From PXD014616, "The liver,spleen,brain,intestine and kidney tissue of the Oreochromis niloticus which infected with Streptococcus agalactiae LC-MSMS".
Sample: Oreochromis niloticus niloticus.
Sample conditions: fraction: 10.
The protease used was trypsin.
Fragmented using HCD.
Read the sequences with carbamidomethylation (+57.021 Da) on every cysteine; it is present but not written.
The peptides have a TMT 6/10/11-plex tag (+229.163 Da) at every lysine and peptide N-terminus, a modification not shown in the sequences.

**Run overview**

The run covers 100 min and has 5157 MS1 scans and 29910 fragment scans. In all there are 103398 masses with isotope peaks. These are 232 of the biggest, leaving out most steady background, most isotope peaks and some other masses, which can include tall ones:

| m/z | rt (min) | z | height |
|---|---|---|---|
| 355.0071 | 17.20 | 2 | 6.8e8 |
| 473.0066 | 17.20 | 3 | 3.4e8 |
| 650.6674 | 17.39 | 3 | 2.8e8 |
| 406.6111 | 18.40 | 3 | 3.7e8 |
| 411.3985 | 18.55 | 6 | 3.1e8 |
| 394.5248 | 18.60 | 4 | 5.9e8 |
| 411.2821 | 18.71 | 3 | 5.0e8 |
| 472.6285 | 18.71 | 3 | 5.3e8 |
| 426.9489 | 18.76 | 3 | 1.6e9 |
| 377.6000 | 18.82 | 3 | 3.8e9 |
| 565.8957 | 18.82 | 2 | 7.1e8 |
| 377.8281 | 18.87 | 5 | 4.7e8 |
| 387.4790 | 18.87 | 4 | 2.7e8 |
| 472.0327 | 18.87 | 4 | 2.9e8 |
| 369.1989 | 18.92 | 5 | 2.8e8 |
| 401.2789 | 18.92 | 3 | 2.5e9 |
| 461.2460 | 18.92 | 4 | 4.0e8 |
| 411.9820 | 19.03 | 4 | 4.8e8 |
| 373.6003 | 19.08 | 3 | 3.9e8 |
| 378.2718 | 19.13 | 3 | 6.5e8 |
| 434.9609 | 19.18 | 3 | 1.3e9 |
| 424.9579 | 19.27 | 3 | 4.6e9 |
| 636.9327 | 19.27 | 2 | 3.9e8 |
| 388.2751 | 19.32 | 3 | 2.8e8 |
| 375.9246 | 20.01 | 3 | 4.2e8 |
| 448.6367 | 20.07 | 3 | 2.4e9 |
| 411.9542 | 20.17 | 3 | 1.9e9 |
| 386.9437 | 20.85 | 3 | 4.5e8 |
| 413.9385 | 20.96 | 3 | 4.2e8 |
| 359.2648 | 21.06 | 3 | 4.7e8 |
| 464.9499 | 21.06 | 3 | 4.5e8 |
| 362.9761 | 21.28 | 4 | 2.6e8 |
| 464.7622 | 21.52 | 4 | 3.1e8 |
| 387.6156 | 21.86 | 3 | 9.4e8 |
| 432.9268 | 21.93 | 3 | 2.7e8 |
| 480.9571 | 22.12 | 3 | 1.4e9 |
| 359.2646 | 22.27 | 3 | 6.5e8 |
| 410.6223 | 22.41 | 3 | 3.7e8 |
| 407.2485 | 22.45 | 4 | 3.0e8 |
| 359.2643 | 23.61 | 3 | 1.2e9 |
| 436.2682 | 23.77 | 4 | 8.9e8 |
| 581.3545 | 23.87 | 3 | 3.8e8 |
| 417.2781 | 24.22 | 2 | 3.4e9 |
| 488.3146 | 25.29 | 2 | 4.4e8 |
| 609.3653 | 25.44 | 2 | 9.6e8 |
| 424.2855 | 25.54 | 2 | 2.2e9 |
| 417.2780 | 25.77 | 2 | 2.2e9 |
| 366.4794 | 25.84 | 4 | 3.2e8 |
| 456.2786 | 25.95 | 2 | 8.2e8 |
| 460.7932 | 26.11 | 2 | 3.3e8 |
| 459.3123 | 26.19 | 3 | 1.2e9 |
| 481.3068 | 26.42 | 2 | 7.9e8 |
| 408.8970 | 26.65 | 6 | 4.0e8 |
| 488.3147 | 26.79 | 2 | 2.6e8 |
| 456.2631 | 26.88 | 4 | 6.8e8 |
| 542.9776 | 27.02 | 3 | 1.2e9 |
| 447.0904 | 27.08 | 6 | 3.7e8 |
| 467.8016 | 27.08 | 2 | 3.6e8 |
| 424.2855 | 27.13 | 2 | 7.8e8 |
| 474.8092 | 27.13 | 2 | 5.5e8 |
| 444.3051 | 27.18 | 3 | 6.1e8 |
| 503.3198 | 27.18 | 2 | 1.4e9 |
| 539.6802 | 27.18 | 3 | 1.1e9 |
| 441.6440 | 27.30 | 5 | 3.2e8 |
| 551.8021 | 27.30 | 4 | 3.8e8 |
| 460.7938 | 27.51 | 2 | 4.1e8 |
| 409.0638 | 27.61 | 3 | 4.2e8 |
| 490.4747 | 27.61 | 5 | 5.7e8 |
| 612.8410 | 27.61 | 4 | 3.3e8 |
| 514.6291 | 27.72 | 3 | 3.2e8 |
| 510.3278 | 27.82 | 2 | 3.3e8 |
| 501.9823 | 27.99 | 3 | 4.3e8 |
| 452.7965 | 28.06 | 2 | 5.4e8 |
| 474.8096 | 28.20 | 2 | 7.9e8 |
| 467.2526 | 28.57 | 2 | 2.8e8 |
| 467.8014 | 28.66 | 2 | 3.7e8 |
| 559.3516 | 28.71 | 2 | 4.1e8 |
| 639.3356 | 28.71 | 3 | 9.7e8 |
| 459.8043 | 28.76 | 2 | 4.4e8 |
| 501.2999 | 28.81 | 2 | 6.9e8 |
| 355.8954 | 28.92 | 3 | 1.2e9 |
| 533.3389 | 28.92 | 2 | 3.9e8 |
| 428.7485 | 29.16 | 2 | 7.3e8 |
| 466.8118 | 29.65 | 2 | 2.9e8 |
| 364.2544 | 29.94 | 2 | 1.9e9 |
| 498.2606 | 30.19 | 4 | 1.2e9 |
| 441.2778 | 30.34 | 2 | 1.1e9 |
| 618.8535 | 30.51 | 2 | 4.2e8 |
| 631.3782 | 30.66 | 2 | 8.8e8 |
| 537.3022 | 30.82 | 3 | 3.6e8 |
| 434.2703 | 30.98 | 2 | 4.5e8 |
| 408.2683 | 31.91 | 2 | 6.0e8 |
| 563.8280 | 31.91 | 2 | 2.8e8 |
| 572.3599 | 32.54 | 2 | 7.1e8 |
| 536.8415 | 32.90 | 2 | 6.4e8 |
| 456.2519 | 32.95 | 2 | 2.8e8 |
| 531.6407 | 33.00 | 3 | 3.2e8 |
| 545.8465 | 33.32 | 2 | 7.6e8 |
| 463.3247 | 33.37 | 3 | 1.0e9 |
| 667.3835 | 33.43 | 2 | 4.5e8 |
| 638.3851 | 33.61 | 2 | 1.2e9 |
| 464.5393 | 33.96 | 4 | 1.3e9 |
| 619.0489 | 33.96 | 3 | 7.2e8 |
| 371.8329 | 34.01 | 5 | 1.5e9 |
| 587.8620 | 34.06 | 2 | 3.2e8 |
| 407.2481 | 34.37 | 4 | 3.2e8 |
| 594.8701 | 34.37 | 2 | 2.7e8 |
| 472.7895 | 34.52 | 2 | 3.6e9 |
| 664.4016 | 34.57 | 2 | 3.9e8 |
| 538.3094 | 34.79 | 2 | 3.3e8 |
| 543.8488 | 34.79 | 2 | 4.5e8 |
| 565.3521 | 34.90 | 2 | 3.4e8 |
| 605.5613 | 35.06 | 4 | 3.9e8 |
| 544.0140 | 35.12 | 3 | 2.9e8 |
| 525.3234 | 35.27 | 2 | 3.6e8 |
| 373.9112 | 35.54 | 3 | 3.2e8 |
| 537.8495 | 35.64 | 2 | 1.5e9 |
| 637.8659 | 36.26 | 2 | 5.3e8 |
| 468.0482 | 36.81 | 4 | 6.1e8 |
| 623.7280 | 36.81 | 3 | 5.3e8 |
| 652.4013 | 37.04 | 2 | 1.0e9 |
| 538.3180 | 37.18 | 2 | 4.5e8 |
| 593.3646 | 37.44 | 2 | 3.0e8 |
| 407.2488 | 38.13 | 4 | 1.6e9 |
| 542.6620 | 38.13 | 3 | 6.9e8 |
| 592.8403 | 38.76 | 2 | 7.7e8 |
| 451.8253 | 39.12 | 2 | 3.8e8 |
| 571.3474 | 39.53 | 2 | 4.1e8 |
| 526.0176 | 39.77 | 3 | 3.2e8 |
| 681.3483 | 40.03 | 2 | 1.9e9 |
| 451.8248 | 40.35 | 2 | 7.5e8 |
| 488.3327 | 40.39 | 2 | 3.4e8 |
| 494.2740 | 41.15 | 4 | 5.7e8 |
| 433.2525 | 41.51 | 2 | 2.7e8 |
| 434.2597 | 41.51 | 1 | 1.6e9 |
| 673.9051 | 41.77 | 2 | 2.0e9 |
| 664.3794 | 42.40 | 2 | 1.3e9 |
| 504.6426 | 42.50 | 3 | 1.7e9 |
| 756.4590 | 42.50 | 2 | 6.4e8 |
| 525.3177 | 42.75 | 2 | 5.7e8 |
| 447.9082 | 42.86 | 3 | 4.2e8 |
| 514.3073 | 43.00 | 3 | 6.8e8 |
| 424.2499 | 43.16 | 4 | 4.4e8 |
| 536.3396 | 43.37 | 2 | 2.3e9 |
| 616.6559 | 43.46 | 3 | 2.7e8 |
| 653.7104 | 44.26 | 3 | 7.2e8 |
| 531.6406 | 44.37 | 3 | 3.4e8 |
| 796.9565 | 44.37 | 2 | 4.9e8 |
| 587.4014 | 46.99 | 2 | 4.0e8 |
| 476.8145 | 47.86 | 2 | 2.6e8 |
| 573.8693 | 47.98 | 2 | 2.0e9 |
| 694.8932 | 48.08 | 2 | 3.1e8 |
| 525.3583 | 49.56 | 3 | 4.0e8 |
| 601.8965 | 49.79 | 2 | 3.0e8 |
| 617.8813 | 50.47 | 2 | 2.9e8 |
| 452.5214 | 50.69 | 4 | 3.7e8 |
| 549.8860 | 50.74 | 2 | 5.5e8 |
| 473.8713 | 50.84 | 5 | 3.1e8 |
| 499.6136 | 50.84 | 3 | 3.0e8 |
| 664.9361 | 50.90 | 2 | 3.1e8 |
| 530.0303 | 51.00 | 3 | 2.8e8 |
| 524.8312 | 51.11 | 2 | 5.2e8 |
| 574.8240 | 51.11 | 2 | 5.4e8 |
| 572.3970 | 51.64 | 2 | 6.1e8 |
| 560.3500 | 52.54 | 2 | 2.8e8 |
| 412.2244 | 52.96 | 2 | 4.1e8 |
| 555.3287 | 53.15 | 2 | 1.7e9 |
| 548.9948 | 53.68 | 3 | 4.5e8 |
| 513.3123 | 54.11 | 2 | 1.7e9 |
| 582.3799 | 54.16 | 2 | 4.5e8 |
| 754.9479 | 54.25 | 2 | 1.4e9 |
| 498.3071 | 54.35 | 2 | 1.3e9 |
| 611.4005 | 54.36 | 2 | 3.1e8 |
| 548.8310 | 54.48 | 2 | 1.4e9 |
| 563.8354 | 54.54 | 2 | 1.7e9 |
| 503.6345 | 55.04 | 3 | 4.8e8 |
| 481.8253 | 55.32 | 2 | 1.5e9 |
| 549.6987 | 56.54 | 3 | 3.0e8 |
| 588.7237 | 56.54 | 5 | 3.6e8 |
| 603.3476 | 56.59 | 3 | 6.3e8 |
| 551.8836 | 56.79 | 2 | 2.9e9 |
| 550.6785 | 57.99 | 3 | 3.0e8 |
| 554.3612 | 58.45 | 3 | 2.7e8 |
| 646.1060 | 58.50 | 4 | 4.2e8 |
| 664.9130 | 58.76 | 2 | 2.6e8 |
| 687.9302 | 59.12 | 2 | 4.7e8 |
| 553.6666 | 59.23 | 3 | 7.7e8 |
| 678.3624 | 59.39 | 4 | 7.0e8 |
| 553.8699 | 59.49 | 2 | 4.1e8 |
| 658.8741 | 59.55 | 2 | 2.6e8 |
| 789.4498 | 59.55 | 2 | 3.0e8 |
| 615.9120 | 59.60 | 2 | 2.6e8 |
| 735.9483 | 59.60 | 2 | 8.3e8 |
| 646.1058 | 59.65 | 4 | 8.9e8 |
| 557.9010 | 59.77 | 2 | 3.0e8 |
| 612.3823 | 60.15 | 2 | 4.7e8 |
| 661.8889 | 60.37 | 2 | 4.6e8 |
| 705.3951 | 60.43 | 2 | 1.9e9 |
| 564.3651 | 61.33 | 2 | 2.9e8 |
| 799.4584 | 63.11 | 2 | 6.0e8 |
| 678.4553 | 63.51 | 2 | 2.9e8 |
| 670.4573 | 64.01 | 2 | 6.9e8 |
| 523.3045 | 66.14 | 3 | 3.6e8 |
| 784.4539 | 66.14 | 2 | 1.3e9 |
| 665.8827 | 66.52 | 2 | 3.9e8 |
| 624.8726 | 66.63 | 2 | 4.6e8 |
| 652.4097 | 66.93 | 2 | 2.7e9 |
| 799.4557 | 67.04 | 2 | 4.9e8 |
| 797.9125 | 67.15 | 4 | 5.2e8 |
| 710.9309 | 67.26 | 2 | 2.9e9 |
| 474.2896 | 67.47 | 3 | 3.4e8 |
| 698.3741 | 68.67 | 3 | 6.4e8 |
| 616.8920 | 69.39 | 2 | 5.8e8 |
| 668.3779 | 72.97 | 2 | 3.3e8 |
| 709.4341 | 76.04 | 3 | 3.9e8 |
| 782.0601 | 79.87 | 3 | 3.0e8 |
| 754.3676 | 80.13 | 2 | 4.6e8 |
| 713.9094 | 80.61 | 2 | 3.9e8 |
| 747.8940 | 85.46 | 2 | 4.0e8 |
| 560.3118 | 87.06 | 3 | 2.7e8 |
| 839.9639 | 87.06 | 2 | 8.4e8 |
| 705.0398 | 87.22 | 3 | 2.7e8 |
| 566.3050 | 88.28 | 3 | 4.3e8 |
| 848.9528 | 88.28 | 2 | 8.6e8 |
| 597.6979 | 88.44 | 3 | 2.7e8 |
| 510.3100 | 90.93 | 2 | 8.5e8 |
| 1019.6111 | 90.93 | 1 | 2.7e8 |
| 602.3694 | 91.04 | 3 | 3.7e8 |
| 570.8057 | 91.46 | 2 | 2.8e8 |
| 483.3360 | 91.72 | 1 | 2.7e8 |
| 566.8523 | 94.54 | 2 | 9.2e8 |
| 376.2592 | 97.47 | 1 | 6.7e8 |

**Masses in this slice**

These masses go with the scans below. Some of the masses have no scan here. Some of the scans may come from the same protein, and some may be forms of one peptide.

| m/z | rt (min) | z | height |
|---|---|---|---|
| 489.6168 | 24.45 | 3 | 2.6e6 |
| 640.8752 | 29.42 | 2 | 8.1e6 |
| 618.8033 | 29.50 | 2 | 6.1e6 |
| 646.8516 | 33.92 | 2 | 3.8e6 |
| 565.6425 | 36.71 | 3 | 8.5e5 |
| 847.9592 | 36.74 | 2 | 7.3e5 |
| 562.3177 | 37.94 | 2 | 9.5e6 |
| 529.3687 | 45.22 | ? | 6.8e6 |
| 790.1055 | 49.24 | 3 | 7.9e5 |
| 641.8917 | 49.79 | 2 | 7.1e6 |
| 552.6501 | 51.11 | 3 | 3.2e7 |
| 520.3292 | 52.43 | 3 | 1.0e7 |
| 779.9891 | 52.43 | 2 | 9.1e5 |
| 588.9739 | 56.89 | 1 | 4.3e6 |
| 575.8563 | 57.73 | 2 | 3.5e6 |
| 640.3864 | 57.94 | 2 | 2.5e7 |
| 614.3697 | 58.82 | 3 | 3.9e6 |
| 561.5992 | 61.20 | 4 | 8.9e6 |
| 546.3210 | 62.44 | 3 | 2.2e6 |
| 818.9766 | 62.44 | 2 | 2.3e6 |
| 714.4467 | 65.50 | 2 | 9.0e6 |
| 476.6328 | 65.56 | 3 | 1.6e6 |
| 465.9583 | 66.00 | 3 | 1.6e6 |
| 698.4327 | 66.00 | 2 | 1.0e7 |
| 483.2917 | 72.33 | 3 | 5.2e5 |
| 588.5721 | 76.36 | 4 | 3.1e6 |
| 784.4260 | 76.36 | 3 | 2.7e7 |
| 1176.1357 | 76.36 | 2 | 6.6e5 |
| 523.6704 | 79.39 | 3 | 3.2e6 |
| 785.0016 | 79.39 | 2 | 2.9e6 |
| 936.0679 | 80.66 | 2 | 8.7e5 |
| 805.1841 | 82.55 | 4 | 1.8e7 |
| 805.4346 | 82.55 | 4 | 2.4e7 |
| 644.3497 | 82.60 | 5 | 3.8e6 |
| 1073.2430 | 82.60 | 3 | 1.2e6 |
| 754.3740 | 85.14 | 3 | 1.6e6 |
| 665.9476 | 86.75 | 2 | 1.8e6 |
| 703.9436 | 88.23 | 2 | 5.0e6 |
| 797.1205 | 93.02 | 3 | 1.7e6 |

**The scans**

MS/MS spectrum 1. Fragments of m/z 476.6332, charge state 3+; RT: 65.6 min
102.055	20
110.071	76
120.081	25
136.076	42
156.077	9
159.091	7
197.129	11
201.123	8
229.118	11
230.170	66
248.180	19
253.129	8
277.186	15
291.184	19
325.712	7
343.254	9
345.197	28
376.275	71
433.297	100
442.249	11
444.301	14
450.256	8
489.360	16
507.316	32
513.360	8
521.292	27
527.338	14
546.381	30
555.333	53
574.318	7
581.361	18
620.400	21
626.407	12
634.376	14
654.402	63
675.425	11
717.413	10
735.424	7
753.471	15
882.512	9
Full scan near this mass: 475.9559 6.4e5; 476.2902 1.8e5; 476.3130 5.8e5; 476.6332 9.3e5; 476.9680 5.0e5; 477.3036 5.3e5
Ion assignments: 376.28 (y1 +K), 433.30 (y2 +G), 546.38 (y3 +L), 675.43 (y4 +E), 345.20 (b1 +D), 442.25 (b2 +P), 555.33 (b3 +L), 654.40 (b4 +V), 753.47 (b5 +V), 882.51 (b6 +E), 527.34 (a3), 626.41 (a4), 201.12 (internal-VE-CO), 229.12 (internal-VE), 102.06 (imm E), 230.17 (whole tag)
Top hit: DPLVVELGK
Confidence in the match: secure, 99%

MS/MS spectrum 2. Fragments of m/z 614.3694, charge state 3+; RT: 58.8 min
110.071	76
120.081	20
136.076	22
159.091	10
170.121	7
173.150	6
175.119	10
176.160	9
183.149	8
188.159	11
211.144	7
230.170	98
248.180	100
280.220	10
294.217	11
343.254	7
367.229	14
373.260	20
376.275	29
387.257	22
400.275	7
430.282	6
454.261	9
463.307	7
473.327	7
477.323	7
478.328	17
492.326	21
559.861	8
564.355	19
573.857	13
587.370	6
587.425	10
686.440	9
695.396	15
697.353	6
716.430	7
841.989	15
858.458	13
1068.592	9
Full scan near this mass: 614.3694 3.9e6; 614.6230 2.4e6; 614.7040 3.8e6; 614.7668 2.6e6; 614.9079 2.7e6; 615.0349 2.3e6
Ion assignments: 376.28 (y1 +K), 477.32 (y2 +T), 564.36 (y3 +S), 695.40 (y4 +M), 858.46 (y5 +Y), 1068.59 (y7 +PL), 587.43 (b1 +K), 294.22 (b1++), 387.26 (b2++ +W), 492.33 (b4++ +PL), 573.86 (b5++ +Y), 136.08 (imm Y), 159.09 (imm W), 230.17 (whole tag)
Top hit: KWPLYMSTK
Confidence in the match: secure, 99%

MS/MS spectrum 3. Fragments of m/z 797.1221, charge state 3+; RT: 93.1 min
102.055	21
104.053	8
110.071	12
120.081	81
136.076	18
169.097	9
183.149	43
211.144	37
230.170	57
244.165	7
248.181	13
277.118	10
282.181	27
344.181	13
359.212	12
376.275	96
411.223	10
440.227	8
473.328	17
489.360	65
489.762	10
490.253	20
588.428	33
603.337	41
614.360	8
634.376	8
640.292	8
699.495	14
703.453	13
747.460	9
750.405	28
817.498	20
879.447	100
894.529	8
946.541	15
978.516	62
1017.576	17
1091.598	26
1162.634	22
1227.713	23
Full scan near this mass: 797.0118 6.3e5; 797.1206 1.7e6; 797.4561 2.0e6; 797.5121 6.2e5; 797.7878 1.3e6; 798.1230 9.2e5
Ion assignments: 376.28 (y1 +K), 489.36 (y2 +I), 588.43 (y3 +V), 703.45 (y4 +D), 817.50 (y5 +N), 946.54 (y6 +E), 1017.58 (y7 +A), 1227.71 (y9 +PL), 614.36 (y9++), 359.21 (b1 +E), 490.25 (b2 +M), 603.34 (b3 +I), 750.41 (b4 +F), 879.45 (b5 +E), 978.52 (b6 +V), 1091.60 (b7 +L), 1162.63 (b8 +A), 169.10 (internal-AP), 183.15 (internal-PL-CO), 211.14 (internal-PL), 277.12 (internal-FE), 282.18 (internal-LAP), 411.22 (internal-PLAE), 640.29 (internal-PLAEND), 102.06 (imm E), 104.05 (imm M), 120.08 (imm F), 230.17 (whole tag)
Top hit: EMIFEVLAPLAENDVIK
Confidence in the match: secure, 99%

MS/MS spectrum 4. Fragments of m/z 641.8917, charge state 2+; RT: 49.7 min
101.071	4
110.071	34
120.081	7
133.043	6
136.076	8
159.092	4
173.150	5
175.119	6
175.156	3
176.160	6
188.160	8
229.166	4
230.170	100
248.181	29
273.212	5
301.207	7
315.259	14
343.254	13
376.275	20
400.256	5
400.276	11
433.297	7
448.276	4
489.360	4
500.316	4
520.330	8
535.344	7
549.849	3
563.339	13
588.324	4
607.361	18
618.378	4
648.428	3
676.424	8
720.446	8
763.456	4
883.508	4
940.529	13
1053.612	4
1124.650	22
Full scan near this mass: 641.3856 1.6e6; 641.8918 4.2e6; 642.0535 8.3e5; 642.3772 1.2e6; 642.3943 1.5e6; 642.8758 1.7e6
Ion assignments: 376.28 (y1 +K), 433.30 (y2 +G), 520.33 (y3 +S), 607.36 (y4 +S), 720.45 (y5 +I), 883.51 (y6 +Y), 940.53 (y7 +G), 343.25 (b1 +L), 400.28 (b2 +G), 563.34 (b3 +Y), 676.42 (b4 +I), 763.46 (b5 +S), 315.26 (a1), 535.34 (a3), 648.43 (a4), 136.08 (imm Y), 230.17 (whole tag)
Top hit: LGYISSGK
Confidence in the match: secure, 99%

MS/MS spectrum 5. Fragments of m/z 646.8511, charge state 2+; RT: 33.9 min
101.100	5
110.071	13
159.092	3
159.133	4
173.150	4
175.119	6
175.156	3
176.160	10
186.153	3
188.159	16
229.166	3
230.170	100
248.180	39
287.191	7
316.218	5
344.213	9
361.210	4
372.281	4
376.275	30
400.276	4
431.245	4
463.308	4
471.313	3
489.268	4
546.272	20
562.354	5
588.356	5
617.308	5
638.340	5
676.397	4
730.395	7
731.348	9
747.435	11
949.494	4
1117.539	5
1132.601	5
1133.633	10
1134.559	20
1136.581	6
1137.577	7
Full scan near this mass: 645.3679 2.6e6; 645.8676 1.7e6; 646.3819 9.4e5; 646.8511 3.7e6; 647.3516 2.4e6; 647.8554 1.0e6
Ion assignments: 376.28 (y1 +K), 562.35 (y2 +W), 676.40 (y3 +N), 747.44 (y4 +A), 949.49 (y6 +SD), 344.21 (b1 +N), 431.25 (b2 +S), 546.27 (b3 +D), 617.31 (b4 +A), 731.35 (b5 +N), 316.22 (a1), 638.34 (precursor-NH3++), 159.09 (imm W), 230.17 (whole tag)
Top hit: NSDANWK
Confidence in the match: secure, 99%

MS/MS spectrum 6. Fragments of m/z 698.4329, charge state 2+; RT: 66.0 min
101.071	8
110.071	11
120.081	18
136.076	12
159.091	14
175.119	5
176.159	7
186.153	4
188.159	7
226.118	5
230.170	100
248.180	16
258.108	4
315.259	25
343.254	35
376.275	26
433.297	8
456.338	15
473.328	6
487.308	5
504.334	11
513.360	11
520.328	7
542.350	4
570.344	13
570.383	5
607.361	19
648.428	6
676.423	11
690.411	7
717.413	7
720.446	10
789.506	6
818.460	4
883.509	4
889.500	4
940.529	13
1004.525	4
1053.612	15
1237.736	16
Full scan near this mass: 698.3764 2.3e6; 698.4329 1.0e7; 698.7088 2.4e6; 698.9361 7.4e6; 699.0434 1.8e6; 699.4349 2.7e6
Compared with scan 4, the neutral mass is about 113.08 Da heavier. The peaks in common include scan 4's b1, y1, y2, y3, y4, y5, y6 and y7. Shifted by that mass: that scan's b2 to 513.36 (b3 here), b3 to 676.42 (b4 here), b4 to 789.51 (b5 here).
Ion assignments: 376.28 (y1 +K), 433.30 (y2 +G), 520.33 (y3 +S), 607.36 (y4 +S), 720.45 (y5 +I), 883.51 (y6 +Y), 940.53 (y7 +G), 1053.61 (y8 +L), 343.25 (b1 +I), 456.34 (b2 +L), 513.36 (b3 +G), 676.42 (b4 +Y), 789.51 (b5 +I), 315.26 (a1), 648.43 (a4), 136.08 (imm Y), 230.17 (whole tag)
Top hit: ILGYISSGK
Confidence in the match: secure, 99%

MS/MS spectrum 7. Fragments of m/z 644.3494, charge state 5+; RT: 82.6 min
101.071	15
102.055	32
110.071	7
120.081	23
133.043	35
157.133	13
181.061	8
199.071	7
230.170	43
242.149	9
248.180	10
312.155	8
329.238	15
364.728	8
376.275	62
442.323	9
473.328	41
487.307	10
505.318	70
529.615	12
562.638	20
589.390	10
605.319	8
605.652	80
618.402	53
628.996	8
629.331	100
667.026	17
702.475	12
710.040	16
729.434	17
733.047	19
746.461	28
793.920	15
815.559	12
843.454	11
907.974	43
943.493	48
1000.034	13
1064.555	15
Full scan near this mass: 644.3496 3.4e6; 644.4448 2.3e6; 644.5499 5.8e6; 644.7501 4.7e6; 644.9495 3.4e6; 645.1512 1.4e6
Ion assignments: 376.28 (y1 +K), 505.32 (y2 +E), 618.40 (y3 +L), 746.46 (y4 +Q), 793.92 (b10++), 529.62 (b10+++), 843.45 (b11++ +V), 562.64 (b11+++), 907.97 (b12++ +E), 605.65 (b12+++), 943.49 (b13++ +A), 629.33 (b13+++), 1000.03 (b14++ +L), 667.03 (b14+++), 1064.56 (b15++ +E), 710.04 (b15+++), 487.31 (y2-H2O), 729.43 (y4-NH3), 364.73 (y4-H2O++), 242.15 (internal-LQ), 101.07 (imm Q), 102.06 (imm E), 133.04 (imm C(cam)), 230.17 (whole tag)
Top hit: KPDRDEWGSGVEALECALQLEK
Confidence in the match: probable, 90%

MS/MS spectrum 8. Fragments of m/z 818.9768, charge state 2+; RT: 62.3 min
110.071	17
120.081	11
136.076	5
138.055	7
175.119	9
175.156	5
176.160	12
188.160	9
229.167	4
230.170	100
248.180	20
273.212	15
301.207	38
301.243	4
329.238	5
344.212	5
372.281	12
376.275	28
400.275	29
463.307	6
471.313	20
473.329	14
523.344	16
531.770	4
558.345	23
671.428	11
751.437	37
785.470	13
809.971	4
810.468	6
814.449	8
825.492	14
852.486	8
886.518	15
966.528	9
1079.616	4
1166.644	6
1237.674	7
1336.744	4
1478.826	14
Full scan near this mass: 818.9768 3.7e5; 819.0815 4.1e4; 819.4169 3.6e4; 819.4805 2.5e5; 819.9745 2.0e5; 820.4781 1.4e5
Ion assignments: 376.28 (y1 +K), 523.34 (y2 +F), 751.44 (y4 +PM), 852.49 (y5 +T), 966.53 (y6 +N), 1079.62 (y7 +L), 1166.64 (y8 +S), 1237.67 (y9 +A), 1336.74 (y10 +V), 301.21 (b1 +A), 400.28 (b2 +V), 471.31 (b3 +A), 558.35 (b4 +S), 671.43 (b5 +L), 785.47 (b6 +N), 886.52 (b7 +T), 273.21 (a1), 372.28 (a2), 809.97 (precursor-H2O++), 810.47 (precursor-NH3++), 120.08 (imm F), 230.17 (whole tag)
Top hit: AVASLNTPMFK
Confidence in the match: secure, 99%

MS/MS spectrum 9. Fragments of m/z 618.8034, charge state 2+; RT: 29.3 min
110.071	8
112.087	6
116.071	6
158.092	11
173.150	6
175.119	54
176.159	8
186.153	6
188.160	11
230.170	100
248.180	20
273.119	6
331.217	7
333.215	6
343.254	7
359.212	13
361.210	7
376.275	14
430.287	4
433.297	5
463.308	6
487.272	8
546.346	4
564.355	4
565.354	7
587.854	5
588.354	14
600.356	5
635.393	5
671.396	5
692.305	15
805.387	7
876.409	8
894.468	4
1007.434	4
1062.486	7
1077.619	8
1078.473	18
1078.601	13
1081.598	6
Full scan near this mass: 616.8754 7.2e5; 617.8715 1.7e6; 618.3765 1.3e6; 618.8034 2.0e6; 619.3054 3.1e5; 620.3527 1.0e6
Ion assignments: 175.12 (y1 +R), 361.21 (b1 +M), 692.31 (b5), 805.39 (b6 +I), 1062.49 (b9 +AAD), 158.09 (y1-NH3), 273.12 (y2-NH3), 333.22 (a1), 112.09 (imm R-NH3), 230.17 (whole tag)
Top hit: MCGGGIAADR
Confidence in the match: favoured, 80%

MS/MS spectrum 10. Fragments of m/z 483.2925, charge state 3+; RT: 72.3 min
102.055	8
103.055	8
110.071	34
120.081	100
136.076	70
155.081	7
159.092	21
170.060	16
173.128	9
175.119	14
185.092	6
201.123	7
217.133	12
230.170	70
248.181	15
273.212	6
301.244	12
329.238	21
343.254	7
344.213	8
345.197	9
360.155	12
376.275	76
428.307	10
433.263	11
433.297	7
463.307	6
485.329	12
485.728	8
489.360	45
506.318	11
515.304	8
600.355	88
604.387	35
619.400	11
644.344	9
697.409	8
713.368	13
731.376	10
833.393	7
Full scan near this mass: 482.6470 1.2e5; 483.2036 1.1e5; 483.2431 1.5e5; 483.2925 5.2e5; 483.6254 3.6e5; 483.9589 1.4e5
Ion assignments: 376.28 (y1 +K), 489.36 (y2 +L), 604.39 (y3 +D), 329.24 (b1 +V), 428.31 (b2 +V), 485.33 (b3 +G), 600.36 (b4 +D), 697.41 (b5 +P), 301.24 (a1), 360.16 (internal-DPF), 120.08 (imm F), 230.17 (whole tag)
Top hit: VVGDPFDLK
Confidence in the match: secure, 99%

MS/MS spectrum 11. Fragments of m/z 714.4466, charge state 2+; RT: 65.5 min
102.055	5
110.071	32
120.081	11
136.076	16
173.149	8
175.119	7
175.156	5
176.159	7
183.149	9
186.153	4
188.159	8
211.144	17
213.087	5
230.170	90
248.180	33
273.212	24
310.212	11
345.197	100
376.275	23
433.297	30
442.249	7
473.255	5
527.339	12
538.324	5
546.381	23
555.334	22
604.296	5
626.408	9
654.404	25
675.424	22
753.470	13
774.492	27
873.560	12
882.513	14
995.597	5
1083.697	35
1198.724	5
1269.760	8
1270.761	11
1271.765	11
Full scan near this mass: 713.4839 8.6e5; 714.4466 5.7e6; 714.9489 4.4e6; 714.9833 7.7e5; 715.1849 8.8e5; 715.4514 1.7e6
Same neutral mass as scan 1, in a different charge state and at about the same time. Recurring here: scan 1's b3, b4, b5, b6, y1, y2, y3 and y4.
Ion assignments: 376.28 (y1 +K), 433.30 (y2 +G), 546.38 (y3 +L), 675.42 (y4 +E), 774.49 (y5 +V), 873.56 (y6 +V), 1083.70 (y8 +PL), 345.20 (b1 +D), 442.25 (b2 +P), 555.33 (b3 +L), 654.40 (b4 +V), 753.47 (b5 +V), 882.51 (b6 +E), 995.60 (b7 +L), 527.34 (a3), 626.41 (a4), 183.15 (internal-PL-CO), 211.14 (internal-PL), 310.21 (internal-PLV), 538.32 (internal-PLVVE), 102.06 (imm E), 230.17 (whole tag)
Top hit: DPLVVELGK
Confidence in the match: secure, 99%

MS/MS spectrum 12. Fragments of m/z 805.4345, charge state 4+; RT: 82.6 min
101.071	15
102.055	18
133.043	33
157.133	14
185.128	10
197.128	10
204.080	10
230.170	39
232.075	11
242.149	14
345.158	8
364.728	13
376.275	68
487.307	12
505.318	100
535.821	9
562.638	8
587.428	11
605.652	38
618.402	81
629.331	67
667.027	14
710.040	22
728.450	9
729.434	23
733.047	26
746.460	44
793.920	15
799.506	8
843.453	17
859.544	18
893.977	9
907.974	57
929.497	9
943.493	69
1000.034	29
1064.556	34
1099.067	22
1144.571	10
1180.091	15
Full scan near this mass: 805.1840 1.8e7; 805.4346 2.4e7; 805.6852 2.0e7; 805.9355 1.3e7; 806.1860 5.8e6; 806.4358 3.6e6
Ion assignments: 376.28 (y1 +K), 505.32 (y2 +E), 618.40 (y3 +L), 746.46 (y4 +Q), 859.54 (y5 +L), 587.43 (b1 +K), 799.51 (b3 +PD), 535.82 (b5++ +RD), 793.92 (b10++), 843.45 (b11++ +V), 562.64 (b11+++), 907.97 (b12++ +E), 605.65 (b12+++), 943.49 (b13++ +A), 629.33 (b13+++), 1000.03 (b14++ +L), 667.03 (b14+++), 1064.56 (b15++ +E), 710.04 (b15+++), 1144.57 (b16++ +C), 1180.09 (b17++ +A), 487.31 (y2-H2O), 728.45 (y4-H2O), 729.43 (y4-NH3), 364.73 (y4-H2O++), 157.13 (internal-AL-CO), 185.13 (internal-AL), 204.08 (internal-CA-CO), 232.08 (internal-CA), 242.15 (internal-LQ), 345.16 (internal-CAL), 101.07 (imm Q), 102.06 (imm E), 133.04 (imm C(cam)), 230.17 (whole tag)
Top hit: KPDRDEWGSGVEALECALQLEK isolated at M+1
Confidence in the match: secure, 99%

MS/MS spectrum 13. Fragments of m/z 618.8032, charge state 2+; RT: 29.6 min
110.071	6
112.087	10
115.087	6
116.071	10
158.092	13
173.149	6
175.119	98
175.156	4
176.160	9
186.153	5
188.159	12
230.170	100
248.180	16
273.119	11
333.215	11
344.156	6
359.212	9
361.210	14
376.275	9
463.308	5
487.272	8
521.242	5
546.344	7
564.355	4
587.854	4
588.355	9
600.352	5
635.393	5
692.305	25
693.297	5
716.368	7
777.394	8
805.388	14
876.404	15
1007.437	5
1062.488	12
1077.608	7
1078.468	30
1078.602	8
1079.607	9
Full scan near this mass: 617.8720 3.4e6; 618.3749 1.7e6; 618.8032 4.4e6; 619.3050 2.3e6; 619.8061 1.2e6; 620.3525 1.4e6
Ion assignments: 175.12 (y1 +R), 716.37 (y8), 876.40 (y9 +C), 361.21 (b1 +M), 521.24 (b2 +C), 692.31 (b5 +GGG), 805.39 (b6 +I), 1062.49 (b9 +AAD), 158.09 (y1-NH3), 273.12 (y2-NH3), 344.16 (y3-NH3), 333.22 (a1), 777.39 (a6), 112.09 (imm R-NH3), 230.17 (whole tag)
Top hit: MCGGGIAADR
Confidence in the match: secure, 99%

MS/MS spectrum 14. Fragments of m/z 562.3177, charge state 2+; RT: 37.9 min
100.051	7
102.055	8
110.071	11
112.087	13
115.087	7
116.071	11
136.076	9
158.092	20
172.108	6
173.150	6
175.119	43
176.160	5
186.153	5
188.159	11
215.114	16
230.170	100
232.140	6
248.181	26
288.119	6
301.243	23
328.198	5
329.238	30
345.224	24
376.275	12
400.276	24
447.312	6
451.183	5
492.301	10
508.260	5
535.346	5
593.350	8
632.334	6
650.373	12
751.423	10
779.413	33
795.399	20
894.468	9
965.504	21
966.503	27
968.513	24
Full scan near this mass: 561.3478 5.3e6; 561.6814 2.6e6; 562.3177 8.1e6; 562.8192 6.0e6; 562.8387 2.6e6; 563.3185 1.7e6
Ion assignments: 175.12 (y1 +R), 232.14 (y2 +G), 345.22 (y3 +I), 632.33 (y6 +TGE), 795.40 (y7 +Y), 329.24 (b1 +V), 492.30 (b2 +Y), 593.35 (b3 +T), 650.37 (b4 +G), 779.41 (b5 +E), 158.09 (y1-NH3), 215.11 (y2-NH3), 328.20 (y3-NH3), 301.24 (a1), 751.42 (a5), 288.12 (internal-TGE), 451.18 (internal-YTGE), 102.06 (imm E), 112.09 (imm R-NH3), 136.08 (imm Y), 230.17 (whole tag)
Top hit: VYTGEIGR
Confidence in the match: secure, 99%

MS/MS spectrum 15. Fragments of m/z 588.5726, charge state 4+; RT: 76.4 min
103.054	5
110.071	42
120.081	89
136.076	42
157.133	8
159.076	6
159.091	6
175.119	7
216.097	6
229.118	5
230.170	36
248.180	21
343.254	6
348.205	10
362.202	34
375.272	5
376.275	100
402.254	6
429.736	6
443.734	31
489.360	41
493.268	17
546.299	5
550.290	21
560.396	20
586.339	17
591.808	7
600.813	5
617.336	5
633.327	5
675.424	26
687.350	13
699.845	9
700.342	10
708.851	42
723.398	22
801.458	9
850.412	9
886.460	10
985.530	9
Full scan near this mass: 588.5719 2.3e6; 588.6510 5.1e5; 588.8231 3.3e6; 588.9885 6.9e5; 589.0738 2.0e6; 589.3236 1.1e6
Ion assignments: 376.28 (y1 +K), 489.36 (y2 +I), 560.40 (y3 +A), 675.42 (y4 +D), 343.25 (b1 +L), 586.34 (b3 +NE), 723.40 (b4 +H), 362.20 (b4++), 886.46 (b5 +Y), 443.73 (b5++), 985.53 (b6 +V), 493.27 (b6++), 550.29 (b7++ +N), 600.81 (b8++ +T), 708.85 (b10++ +TD), 591.81 (b8-H2O++), 699.85 (b10-H2O++), 700.34 (b10-NH3++), 216.10 (internal-NT), 229.12 (internal-LD), 110.07 (imm H), 120.08 (imm F), 136.08 (imm Y), 230.17 (whole tag)
Top hit: LNEHYVNTTDFLDAIK
Confidence in the match: secure, 99%
Likely interfering peptide: DDINYIALASNAVR (3+), giving 175.12 (y1), 546.30 (y5), 617.34 (y6), 687.35 (b4), 801.46 (y8), 850.41 (b5)

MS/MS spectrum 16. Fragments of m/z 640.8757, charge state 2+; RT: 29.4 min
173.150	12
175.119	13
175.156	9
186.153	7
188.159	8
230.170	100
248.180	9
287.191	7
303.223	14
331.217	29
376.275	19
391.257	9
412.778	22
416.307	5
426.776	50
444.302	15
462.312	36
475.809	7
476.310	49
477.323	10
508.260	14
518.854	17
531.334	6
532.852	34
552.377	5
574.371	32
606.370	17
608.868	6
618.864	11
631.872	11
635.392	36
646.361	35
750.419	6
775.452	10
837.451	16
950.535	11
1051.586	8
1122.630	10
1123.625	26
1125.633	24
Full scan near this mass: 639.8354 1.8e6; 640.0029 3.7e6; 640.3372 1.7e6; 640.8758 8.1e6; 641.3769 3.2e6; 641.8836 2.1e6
Ion assignments: 376.28 (y1 +K), 477.32 (y2 +T), 635.39 (y4 +GT), 750.42 (y5 +D), 837.45 (y6 +S), 950.54 (y7 +L), 331.22 (b1 +T), 444.30 (b2 +L), 531.33 (b3 +S), 646.36 (b4 +D), 303.22 (a1), 416.31 (a2), 631.87 (precursor-H2O++), 230.17 (whole tag)
Top hit: TLSDGTTK
Confidence in the match: probable, 95%

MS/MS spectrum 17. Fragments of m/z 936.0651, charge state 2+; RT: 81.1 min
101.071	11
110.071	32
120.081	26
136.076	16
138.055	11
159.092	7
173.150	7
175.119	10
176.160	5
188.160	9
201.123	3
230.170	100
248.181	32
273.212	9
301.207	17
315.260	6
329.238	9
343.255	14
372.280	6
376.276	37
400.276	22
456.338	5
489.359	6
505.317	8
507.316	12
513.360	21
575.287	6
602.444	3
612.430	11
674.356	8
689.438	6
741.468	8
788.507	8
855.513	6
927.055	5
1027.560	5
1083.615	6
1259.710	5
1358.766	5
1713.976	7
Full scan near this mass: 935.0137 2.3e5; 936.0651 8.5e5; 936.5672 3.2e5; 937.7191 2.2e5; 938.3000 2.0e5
Ion assignments: 376.28 (y1 +K), 505.32 (y2 +E), 689.44 (y4 +AL), 788.51 (y5 +V), 1259.71 (y9), 1358.77 (y10 +V), 301.21 (b1 +A), 400.28 (b2 +V), 513.36 (b3 +L), 612.43 (b4 +V), 741.47 (b5 +E), 855.51 (b6 +N), 1083.62 (b8 +LD), 273.21 (a1), 372.28 (a2), 927.06 (precursor-H2O++), 230.17 (whole tag)
Top hit: AVLVENLDVALEK
Confidence in the match: secure, 99%

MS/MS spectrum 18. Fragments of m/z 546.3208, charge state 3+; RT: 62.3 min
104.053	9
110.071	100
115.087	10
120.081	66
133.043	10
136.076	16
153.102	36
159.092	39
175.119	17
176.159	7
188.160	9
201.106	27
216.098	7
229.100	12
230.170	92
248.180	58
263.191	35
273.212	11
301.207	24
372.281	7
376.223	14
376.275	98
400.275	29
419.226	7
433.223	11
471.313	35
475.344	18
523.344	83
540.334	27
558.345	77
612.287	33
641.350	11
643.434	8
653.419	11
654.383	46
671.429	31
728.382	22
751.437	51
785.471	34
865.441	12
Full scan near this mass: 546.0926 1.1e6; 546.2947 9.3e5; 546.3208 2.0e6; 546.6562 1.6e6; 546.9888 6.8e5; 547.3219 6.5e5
The same neutral mass as scan 8, in a different charge state and at about the same time. Shared peaks include that scan's b2, b3, b4, b5, b6, y1, y2 and y4.
Ion assignments: 376.28 (y1 +K), 523.34 (y2 +F), 654.38 (y3 +M), 751.44 (y4 +P), 376.22 (y4++), 301.21 (b1 +A), 400.28 (b2 +V), 471.31 (b3 +A), 558.35 (b4 +S), 671.43 (b5 +L), 785.47 (b6 +N), 540.33 (b4-H2O), 653.42 (b5-H2O), 273.21 (a1), 372.28 (a2), 643.43 (a5), 201.11 (internal-PM-CO), 216.10 (internal-NT), 229.10 (internal-PM), 104.05 (imm M), 120.08 (imm F), 230.17 (whole tag)
Top hit: AVASLNTPMFK
Confidence in the match: secure, 99%

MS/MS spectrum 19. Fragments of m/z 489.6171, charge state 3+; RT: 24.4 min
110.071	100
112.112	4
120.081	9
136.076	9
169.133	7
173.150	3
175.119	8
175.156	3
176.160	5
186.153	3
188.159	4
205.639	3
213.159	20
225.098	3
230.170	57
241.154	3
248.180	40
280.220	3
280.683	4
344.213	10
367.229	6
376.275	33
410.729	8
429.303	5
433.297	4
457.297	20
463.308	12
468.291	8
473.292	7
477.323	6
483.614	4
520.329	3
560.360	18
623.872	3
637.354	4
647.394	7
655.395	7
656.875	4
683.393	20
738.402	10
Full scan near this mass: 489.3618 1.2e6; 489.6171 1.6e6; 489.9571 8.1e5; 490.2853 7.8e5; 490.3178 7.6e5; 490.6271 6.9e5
Ion assignments: 376.28 (y1 +K), 463.31 (y2 +S), 560.36 (y3 +P), 280.68 (y3++), 647.39 (y4 +S), 344.21 (b1 +N), 457.30 (b2 +L), 683.39 (b4 +PE), 410.73 (b5++ +H), 429.30 (a2), 655.40 (a4), 483.61 (precursor-H2O+++), 225.10 (internal-HS), 110.07 (imm H), 230.17 (whole tag)
Top hit: NLPEHSPSK
Confidence in the match: secure, 99%

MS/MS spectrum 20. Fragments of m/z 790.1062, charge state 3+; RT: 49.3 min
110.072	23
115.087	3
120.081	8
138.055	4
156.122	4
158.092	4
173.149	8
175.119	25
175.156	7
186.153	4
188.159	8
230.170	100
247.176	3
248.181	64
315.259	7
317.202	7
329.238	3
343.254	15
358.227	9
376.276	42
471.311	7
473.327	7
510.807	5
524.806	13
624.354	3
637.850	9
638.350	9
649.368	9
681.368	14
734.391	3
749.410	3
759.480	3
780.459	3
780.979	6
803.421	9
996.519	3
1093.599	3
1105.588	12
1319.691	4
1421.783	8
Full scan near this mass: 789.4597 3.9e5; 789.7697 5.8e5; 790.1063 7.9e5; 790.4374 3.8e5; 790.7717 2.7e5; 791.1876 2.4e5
Ion assignments: 376.28 (y1 +K), 649.37 (y4 +SAD), 1093.60 (y8), 1319.69 (y10 +PE), 317.20 (b1 +S), 524.81 (b6++), 637.85 (b8++ +PE), 681.37 (b9++ +S), 803.42 (b11++ +PF), 996.52 (b15++), 120.08 (imm F), 230.17 (whole tag), 638.35 (b8++ M+1)
Top hit: SESASKPESPFLSADK isolated at M+1
Confidence in the match: probable, 90%

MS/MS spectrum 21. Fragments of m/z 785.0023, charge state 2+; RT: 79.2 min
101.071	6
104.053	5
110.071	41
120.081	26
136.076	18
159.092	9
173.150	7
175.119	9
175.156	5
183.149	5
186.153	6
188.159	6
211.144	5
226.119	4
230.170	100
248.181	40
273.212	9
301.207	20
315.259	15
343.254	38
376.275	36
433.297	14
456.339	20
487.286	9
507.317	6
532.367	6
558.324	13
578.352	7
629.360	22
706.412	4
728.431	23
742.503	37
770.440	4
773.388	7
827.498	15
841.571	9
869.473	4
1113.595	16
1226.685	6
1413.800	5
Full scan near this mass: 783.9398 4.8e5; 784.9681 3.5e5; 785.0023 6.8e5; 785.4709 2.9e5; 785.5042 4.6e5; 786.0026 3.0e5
Ion assignments: 376.28 (y1 +K), 433.30 (y2 +G), 532.37 (y3 +V), 742.50 (y5 +PL), 841.57 (y6 +V), 301.21 (b1 +A), 487.29 (b2 +W), 558.32 (b3 +A), 629.36 (b4 +A), 728.43 (b5 +V), 827.50 (b6 +V), 273.21 (a1), 159.09 (imm W), 230.17 (whole tag)
Top hit: AWAAVVPLVGK
Confidence in the match: secure, 99%
Likely interfering peptide: ILPFYQAMK (2+), giving 456.34 (b2), 507.32 (y2), 578.35 (y3), 706.41 (y4), 869.47 (y5), 1113.60 (y7), 1226.69 (y8)

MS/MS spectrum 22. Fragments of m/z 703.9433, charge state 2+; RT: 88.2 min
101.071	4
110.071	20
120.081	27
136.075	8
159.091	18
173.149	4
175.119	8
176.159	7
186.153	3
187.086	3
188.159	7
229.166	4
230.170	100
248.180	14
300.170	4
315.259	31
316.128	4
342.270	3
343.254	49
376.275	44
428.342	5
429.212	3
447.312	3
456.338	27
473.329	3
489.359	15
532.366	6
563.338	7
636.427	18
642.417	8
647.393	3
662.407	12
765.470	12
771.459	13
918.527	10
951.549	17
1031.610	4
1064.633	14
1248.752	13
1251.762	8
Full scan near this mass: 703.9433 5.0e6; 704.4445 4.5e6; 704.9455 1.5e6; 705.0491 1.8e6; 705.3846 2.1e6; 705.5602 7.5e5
Ion assignments: 376.28 (y1 +K), 489.36 (y2 +I), 636.43 (y3 +F), 765.47 (y4 +E), 951.55 (y5 +W), 1064.63 (y6 +I), 343.25 (b1 +I), 456.34 (b2 +I), 642.42 (b3 +W), 771.46 (b4 +E), 918.53 (b5 +F), 1031.61 (b6 +I), 315.26 (a1), 428.34 (a2), 300.17 (internal-IW), 316.13 (internal-WE), 429.21 (internal-IWE), 120.08 (imm F), 159.09 (imm W), 230.17 (whole tag)
Top hit: IIWEFIK
Confidence in the match: secure, 99%

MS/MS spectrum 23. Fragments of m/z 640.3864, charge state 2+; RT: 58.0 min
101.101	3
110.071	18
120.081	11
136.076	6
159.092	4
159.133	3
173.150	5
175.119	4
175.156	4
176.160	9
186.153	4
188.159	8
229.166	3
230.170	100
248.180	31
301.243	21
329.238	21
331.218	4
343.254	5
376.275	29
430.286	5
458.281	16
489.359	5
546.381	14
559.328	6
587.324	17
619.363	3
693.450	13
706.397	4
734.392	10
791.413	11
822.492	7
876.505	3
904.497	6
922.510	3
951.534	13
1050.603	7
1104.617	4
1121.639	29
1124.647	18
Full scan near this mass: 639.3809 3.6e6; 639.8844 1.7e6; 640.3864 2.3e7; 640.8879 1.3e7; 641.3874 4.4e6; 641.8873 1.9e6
Ion assignments: 376.28 (y1 +K), 489.36 (y2 +L), 546.38 (y3 +G), 693.45 (y4 +F), 822.49 (y5 +E), 951.53 (y6 +E), 329.24 (b1 +V), 458.28 (b2 +E), 587.32 (b3 +E), 734.39 (b4 +F), 791.41 (b5 +G), 904.50 (b6 +L), 301.24 (a1), 430.29 (a2), 559.33 (a3), 706.40 (a4), 876.51 (a6), 120.08 (imm F), 230.17 (whole tag)
Top hit: VEEFGLK
Confidence in the match: secure, 99%

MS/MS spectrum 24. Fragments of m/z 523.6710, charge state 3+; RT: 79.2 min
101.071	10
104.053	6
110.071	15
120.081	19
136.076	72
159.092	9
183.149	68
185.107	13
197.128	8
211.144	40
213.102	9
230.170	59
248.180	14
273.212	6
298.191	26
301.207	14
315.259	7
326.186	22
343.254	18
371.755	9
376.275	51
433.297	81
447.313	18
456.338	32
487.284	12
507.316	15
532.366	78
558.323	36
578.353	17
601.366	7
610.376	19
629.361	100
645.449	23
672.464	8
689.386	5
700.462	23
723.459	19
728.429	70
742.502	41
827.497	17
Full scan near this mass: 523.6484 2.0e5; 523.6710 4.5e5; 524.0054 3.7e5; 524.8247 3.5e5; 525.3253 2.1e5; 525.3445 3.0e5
Same neutral mass as scan 21, at another charge and at about the same time. Shared peaks include that scan's b3, b4, b5, b6, y1, y2, y3 and y5.
Ion assignments: 376.28 (y1 +K), 433.30 (y2 +G), 532.37 (y3 +V), 645.45 (y4 +L), 742.50 (y5 +P), 371.76 (y5++), 301.21 (b1 +A), 487.28 (b2 +W), 558.32 (b3 +A), 629.36 (b4 +A), 728.43 (b5 +V), 827.50 (b6 +V), 273.21 (a1), 601.37 (a4), 183.15 (internal-PL-CO), 197.13 (internal-VP), 211.14 (internal-PL), 159.09 (imm W), 230.17 (whole tag)
Top hit: AWAAVVPLVGK
Confidence in the match: secure, 99%

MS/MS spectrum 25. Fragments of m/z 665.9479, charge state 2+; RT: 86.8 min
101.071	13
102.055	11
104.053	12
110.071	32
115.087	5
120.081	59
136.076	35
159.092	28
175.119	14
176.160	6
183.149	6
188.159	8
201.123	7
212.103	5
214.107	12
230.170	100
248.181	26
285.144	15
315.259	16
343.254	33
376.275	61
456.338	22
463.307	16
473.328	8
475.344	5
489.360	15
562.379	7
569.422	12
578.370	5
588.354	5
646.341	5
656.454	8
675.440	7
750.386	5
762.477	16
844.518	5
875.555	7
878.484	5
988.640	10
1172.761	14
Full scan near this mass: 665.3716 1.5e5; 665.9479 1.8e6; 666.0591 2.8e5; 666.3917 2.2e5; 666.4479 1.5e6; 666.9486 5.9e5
Ion assignments: 376.28 (y1 +K), 489.36 (y2 +L), 675.44 (y3 +W), 762.48 (y4 +S), 875.56 (y5 +I), 988.64 (y6 +L), 343.25 (b1 +I), 456.34 (b2 +L), 569.42 (b3 +I), 656.45 (b4 +S), 315.26 (a1), 159.09 (imm W), 230.17 (whole tag)
Top hit: ILISWLK
Confidence in the match: probable, 95%

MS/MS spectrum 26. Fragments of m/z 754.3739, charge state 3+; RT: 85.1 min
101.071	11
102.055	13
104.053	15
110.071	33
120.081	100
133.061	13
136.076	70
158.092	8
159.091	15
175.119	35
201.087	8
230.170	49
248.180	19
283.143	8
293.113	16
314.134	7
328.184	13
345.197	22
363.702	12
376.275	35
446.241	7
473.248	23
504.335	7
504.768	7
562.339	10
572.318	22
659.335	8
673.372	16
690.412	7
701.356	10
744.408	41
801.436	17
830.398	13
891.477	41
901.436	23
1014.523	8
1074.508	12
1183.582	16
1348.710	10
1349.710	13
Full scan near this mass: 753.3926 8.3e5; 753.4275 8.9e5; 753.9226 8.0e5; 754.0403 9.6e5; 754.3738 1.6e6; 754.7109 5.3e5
Ion assignments: 175.12 (y1 +R), 345.20 (b1 +D), 572.32 (b3 +VQ), 673.37 (b4 +T), 744.41 (b5 +A), 891.48 (b6 +F), 1183.58 (b8 +YE), 158.09 (y1-NH3), 473.25 (y5-CH4SO), 701.36 (y7-CH4SO), 830.40 (y8-CH4SO), 901.44 (y9-CH4SO), 1014.52 (y10-CH4SO), 201.09 (internal-AE), 293.11 (internal-YE), 101.07 (imm Q), 102.06 (imm E), 104.05 (imm M), 120.08 (imm F), 136.08 (imm Y), 230.17 (whole tag)
Top hit: DVQTAFYEIAEEVGGM[Oxidation]TR
Confidence in the match: favoured, 70%

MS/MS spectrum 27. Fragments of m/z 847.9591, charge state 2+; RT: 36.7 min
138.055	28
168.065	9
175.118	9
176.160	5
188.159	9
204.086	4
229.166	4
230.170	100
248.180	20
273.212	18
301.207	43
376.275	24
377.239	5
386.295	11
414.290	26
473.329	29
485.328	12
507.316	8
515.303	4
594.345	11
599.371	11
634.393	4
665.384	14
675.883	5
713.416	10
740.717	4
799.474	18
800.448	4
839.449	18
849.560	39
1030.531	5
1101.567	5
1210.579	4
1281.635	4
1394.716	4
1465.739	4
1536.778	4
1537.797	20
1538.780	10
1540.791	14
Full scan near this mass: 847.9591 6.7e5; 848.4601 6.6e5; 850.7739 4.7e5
Ion assignments: 376.28 (y1 +K), 507.32 (y2 +M), 594.35 (y3 +S), 665.38 (y4 +A), 1210.58 (y9), 1281.64 (y10 +A), 1394.72 (y11 +L), 301.21 (b1 +A), 414.29 (b2 +L), 485.33 (b3 +A), 599.37 (b4 +N), 713.42 (b5 +N), 800.45 (b6 +S), 1030.53 (b8 +TE), 1101.57 (b9 +A), 273.21 (a1), 386.30 (a2), 839.45 (precursor-NH3++), 230.17 (whole tag)
Top hit: ALANNSTEASMK
Confidence in the match: secure, 99%

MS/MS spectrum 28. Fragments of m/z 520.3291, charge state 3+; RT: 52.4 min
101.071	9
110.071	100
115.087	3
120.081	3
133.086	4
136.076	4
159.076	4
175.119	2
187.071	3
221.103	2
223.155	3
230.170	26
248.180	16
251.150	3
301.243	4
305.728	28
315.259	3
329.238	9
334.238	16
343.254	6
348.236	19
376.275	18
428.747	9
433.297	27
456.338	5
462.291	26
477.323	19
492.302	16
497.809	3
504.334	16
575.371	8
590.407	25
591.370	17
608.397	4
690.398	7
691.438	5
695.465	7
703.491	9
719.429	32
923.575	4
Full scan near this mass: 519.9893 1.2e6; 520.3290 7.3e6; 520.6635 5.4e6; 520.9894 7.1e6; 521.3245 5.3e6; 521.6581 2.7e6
Ion assignments: 376.28 (y1 +K), 477.32 (y2 +T), 590.41 (y3 +L), 703.49 (y4 +L), 329.24 (b1 +V), 492.30 (b2 +Y), 591.37 (b3 +V), 719.43 (b4 +Q), 428.75 (b5++ +H), 301.24 (a1), 691.44 (a4), 223.16 (internal-HL-CO), 251.15 (internal-HL), 101.07 (imm Q), 110.07 (imm H), 136.08 (imm Y), 230.17 (whole tag)
Top hit: VYVQHLLTK
Confidence in the match: secure, 99%

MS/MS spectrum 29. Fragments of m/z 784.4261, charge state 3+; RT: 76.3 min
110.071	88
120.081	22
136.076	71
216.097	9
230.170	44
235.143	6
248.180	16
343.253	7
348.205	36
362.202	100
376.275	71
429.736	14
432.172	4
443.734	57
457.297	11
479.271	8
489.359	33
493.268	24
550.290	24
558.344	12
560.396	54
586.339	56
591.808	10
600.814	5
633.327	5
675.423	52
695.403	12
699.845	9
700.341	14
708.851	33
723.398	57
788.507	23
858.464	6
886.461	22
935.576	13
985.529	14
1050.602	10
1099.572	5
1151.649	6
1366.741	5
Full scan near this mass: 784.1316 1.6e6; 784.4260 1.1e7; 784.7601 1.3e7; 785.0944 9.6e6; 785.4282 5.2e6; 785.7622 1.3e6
The same neutral mass as scan 15, at another charge and at about the same time. Shared peaks include that scan's b6++, b7++, b8++, b10++, y1, y2, y3 and y4.
Ion assignments: 376.28 (y1 +K), 489.36 (y2 +I), 560.40 (y3 +A), 675.42 (y4 +D), 788.51 (y5 +L), 935.58 (y6 +F), 1050.60 (y7 +D), 1151.65 (y8 +T), 1366.74 (y10 +NT), 343.25 (b1 +L), 457.30 (b2 +N), 586.34 (b3 +E), 723.40 (b4 +H), 362.20 (b4++), 886.46 (b5 +Y), 443.73 (b5++), 985.53 (b6 +V), 493.27 (b6++), 1099.57 (b7 +N), 550.29 (b7++), 600.81 (b8++ +T), 708.85 (b10++ +TD), 591.81 (b8-H2O++), 699.85 (b10-H2O++), 700.34 (b10-NH3++), 558.34 (a3), 695.40 (a4), 858.46 (a5), 216.10 (internal-NT), 432.17 (internal-NTTD), 110.07 (imm H), 120.08 (imm F), 136.08 (imm Y), 230.17 (whole tag)
Top hit: LNEHYVNTTDFLDAIK
Confidence in the match: secure, 99%

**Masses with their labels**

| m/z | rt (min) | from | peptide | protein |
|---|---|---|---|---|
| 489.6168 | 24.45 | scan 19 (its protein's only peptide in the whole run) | NLPEHSPSK | ERO1B (rests on one peptide) |
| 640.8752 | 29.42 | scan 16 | TLSDGTTK | CYRIB |
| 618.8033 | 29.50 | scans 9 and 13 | MCGGGIAADR | ALDH2 |
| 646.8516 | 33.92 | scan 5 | NSDANWK | ephx2 |
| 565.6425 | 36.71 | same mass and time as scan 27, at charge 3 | ALANNSTEASMK | RAP1GDS1 |
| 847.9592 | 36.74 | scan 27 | ALANNSTEASMK | RAP1GDS1 |
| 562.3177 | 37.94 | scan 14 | VYTGEIGR | POR |
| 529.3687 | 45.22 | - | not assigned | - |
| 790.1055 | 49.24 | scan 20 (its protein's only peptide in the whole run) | SESASKPESPFLSADK isolated at M+1 | syne1b (rests on one peptide) |
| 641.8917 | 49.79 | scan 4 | LGYISSGK | ALDH2 |
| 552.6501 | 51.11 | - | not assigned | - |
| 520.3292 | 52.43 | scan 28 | VYVQHLLTK | POR |
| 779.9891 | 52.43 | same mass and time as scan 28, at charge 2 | VYVQHLLTK | POR |
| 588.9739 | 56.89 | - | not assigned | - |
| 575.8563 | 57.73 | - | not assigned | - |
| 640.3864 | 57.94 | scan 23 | VEEFGLK | IDH2 |
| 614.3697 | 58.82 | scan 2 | KWPLYMSTK | IDH2 |
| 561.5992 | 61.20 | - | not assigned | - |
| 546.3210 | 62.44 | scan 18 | AVASLNTPMFK | ephx2 |
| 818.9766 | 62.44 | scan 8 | AVASLNTPMFK | ephx2 |
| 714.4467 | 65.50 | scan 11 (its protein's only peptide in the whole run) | DPLVVELGK | FKBP11 (rests on one peptide) |
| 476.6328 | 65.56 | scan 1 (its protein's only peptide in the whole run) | DPLVVELGK | FKBP11 (rests on one peptide) |
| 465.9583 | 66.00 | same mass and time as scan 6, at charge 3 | ILGYISSGK | ALDH2 |
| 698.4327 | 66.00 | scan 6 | ILGYISSGK | ALDH2 |
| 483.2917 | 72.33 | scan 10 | VVGDPFDLK | ALDH2 |
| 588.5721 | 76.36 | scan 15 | LNEHYVNTTDFLDAIK | IDH2 |
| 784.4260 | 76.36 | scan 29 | LNEHYVNTTDFLDAIK | IDH2 |
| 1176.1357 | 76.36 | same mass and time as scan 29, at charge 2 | LNEHYVNTTDFLDAIK | IDH2 |
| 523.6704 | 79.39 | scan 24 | AWAAVVPLVGK | CYRIB |
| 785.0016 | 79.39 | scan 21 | AWAAVVPLVGK | CYRIB |
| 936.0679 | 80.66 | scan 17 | AVLVENLDVALEK | ephx2 |
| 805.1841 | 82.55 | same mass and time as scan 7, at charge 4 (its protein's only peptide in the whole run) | KPDRDEWGSGVEALECALQLEK | FTH1 (rests on one peptide) |
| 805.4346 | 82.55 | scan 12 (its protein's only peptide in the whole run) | KPDRDEWGSGVEALECALQLEK isolated at M+1 | FTH1 (rests on one peptide) |
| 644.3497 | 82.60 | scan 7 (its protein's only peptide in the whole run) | KPDRDEWGSGVEALECALQLEK | FTH1 (rests on one peptide) |
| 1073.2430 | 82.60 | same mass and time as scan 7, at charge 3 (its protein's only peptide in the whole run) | KPDRDEWGSGVEALECALQLEK | FTH1 (rests on one peptide) |
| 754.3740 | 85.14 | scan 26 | DVQTAFYEIAEEVGGM[Oxidation]TR (uncertain) | POR, if the peptide is right |
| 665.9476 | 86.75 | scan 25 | ILISWLK | ephx2 |
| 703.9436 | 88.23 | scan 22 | IIWEFIK | IDH2 |
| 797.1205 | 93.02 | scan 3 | EMIFEVLAPLAENDVIK | RAP1GDS1 |

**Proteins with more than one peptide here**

- Scans 2, 15, 22, 23 and 29: 4 peptides of Isocitrate dehydrogenase [NADP] (IDH2, A0A669CM66). These scans cover residues 66-72, 128-134, 248-256 and 432-447 of its 456 residues.
- Scans 3 and 27: 2 peptides of Rap1 GTPase-GDP dissociation stimulator 1 (RAP1GDS1, A0A669BG72). These scans cover residues 37-48 and 246-262 of its 611 residues.
- Scans 4, 6, 10 and 13: 4 peptides of aldehyde dehydrogenase (NAD(+)) (ALDH2, A0A669CQ46). These scans cover residues 373-381, 396-404 and 411-420 of its 589 residues. Scan 9 may belong here too.
- Scans 5, 8, 17, 18 and 25: 4 peptides of Epoxide hydrolase 2, cytoplasmic (ephx2, A0A669D9J7). These scans cover residues 200-212, 353-363, 471-477 and 540-546 of its 564 residues.
- Scans 14 and 28: 2 peptides of NADPH--cytochrome P450 reductase (POR, I3KIU5). These scans cover residues 262-269 and 606-614 of its 681 residues. Scan 26 may belong here too.
- Scans 16, 21 and 24: 2 peptides of Family with sequence similarity 49 member Bb (CYRIB, A0A669CXH0). These scans cover residues 154-164 and 276-283 of its 400 residues.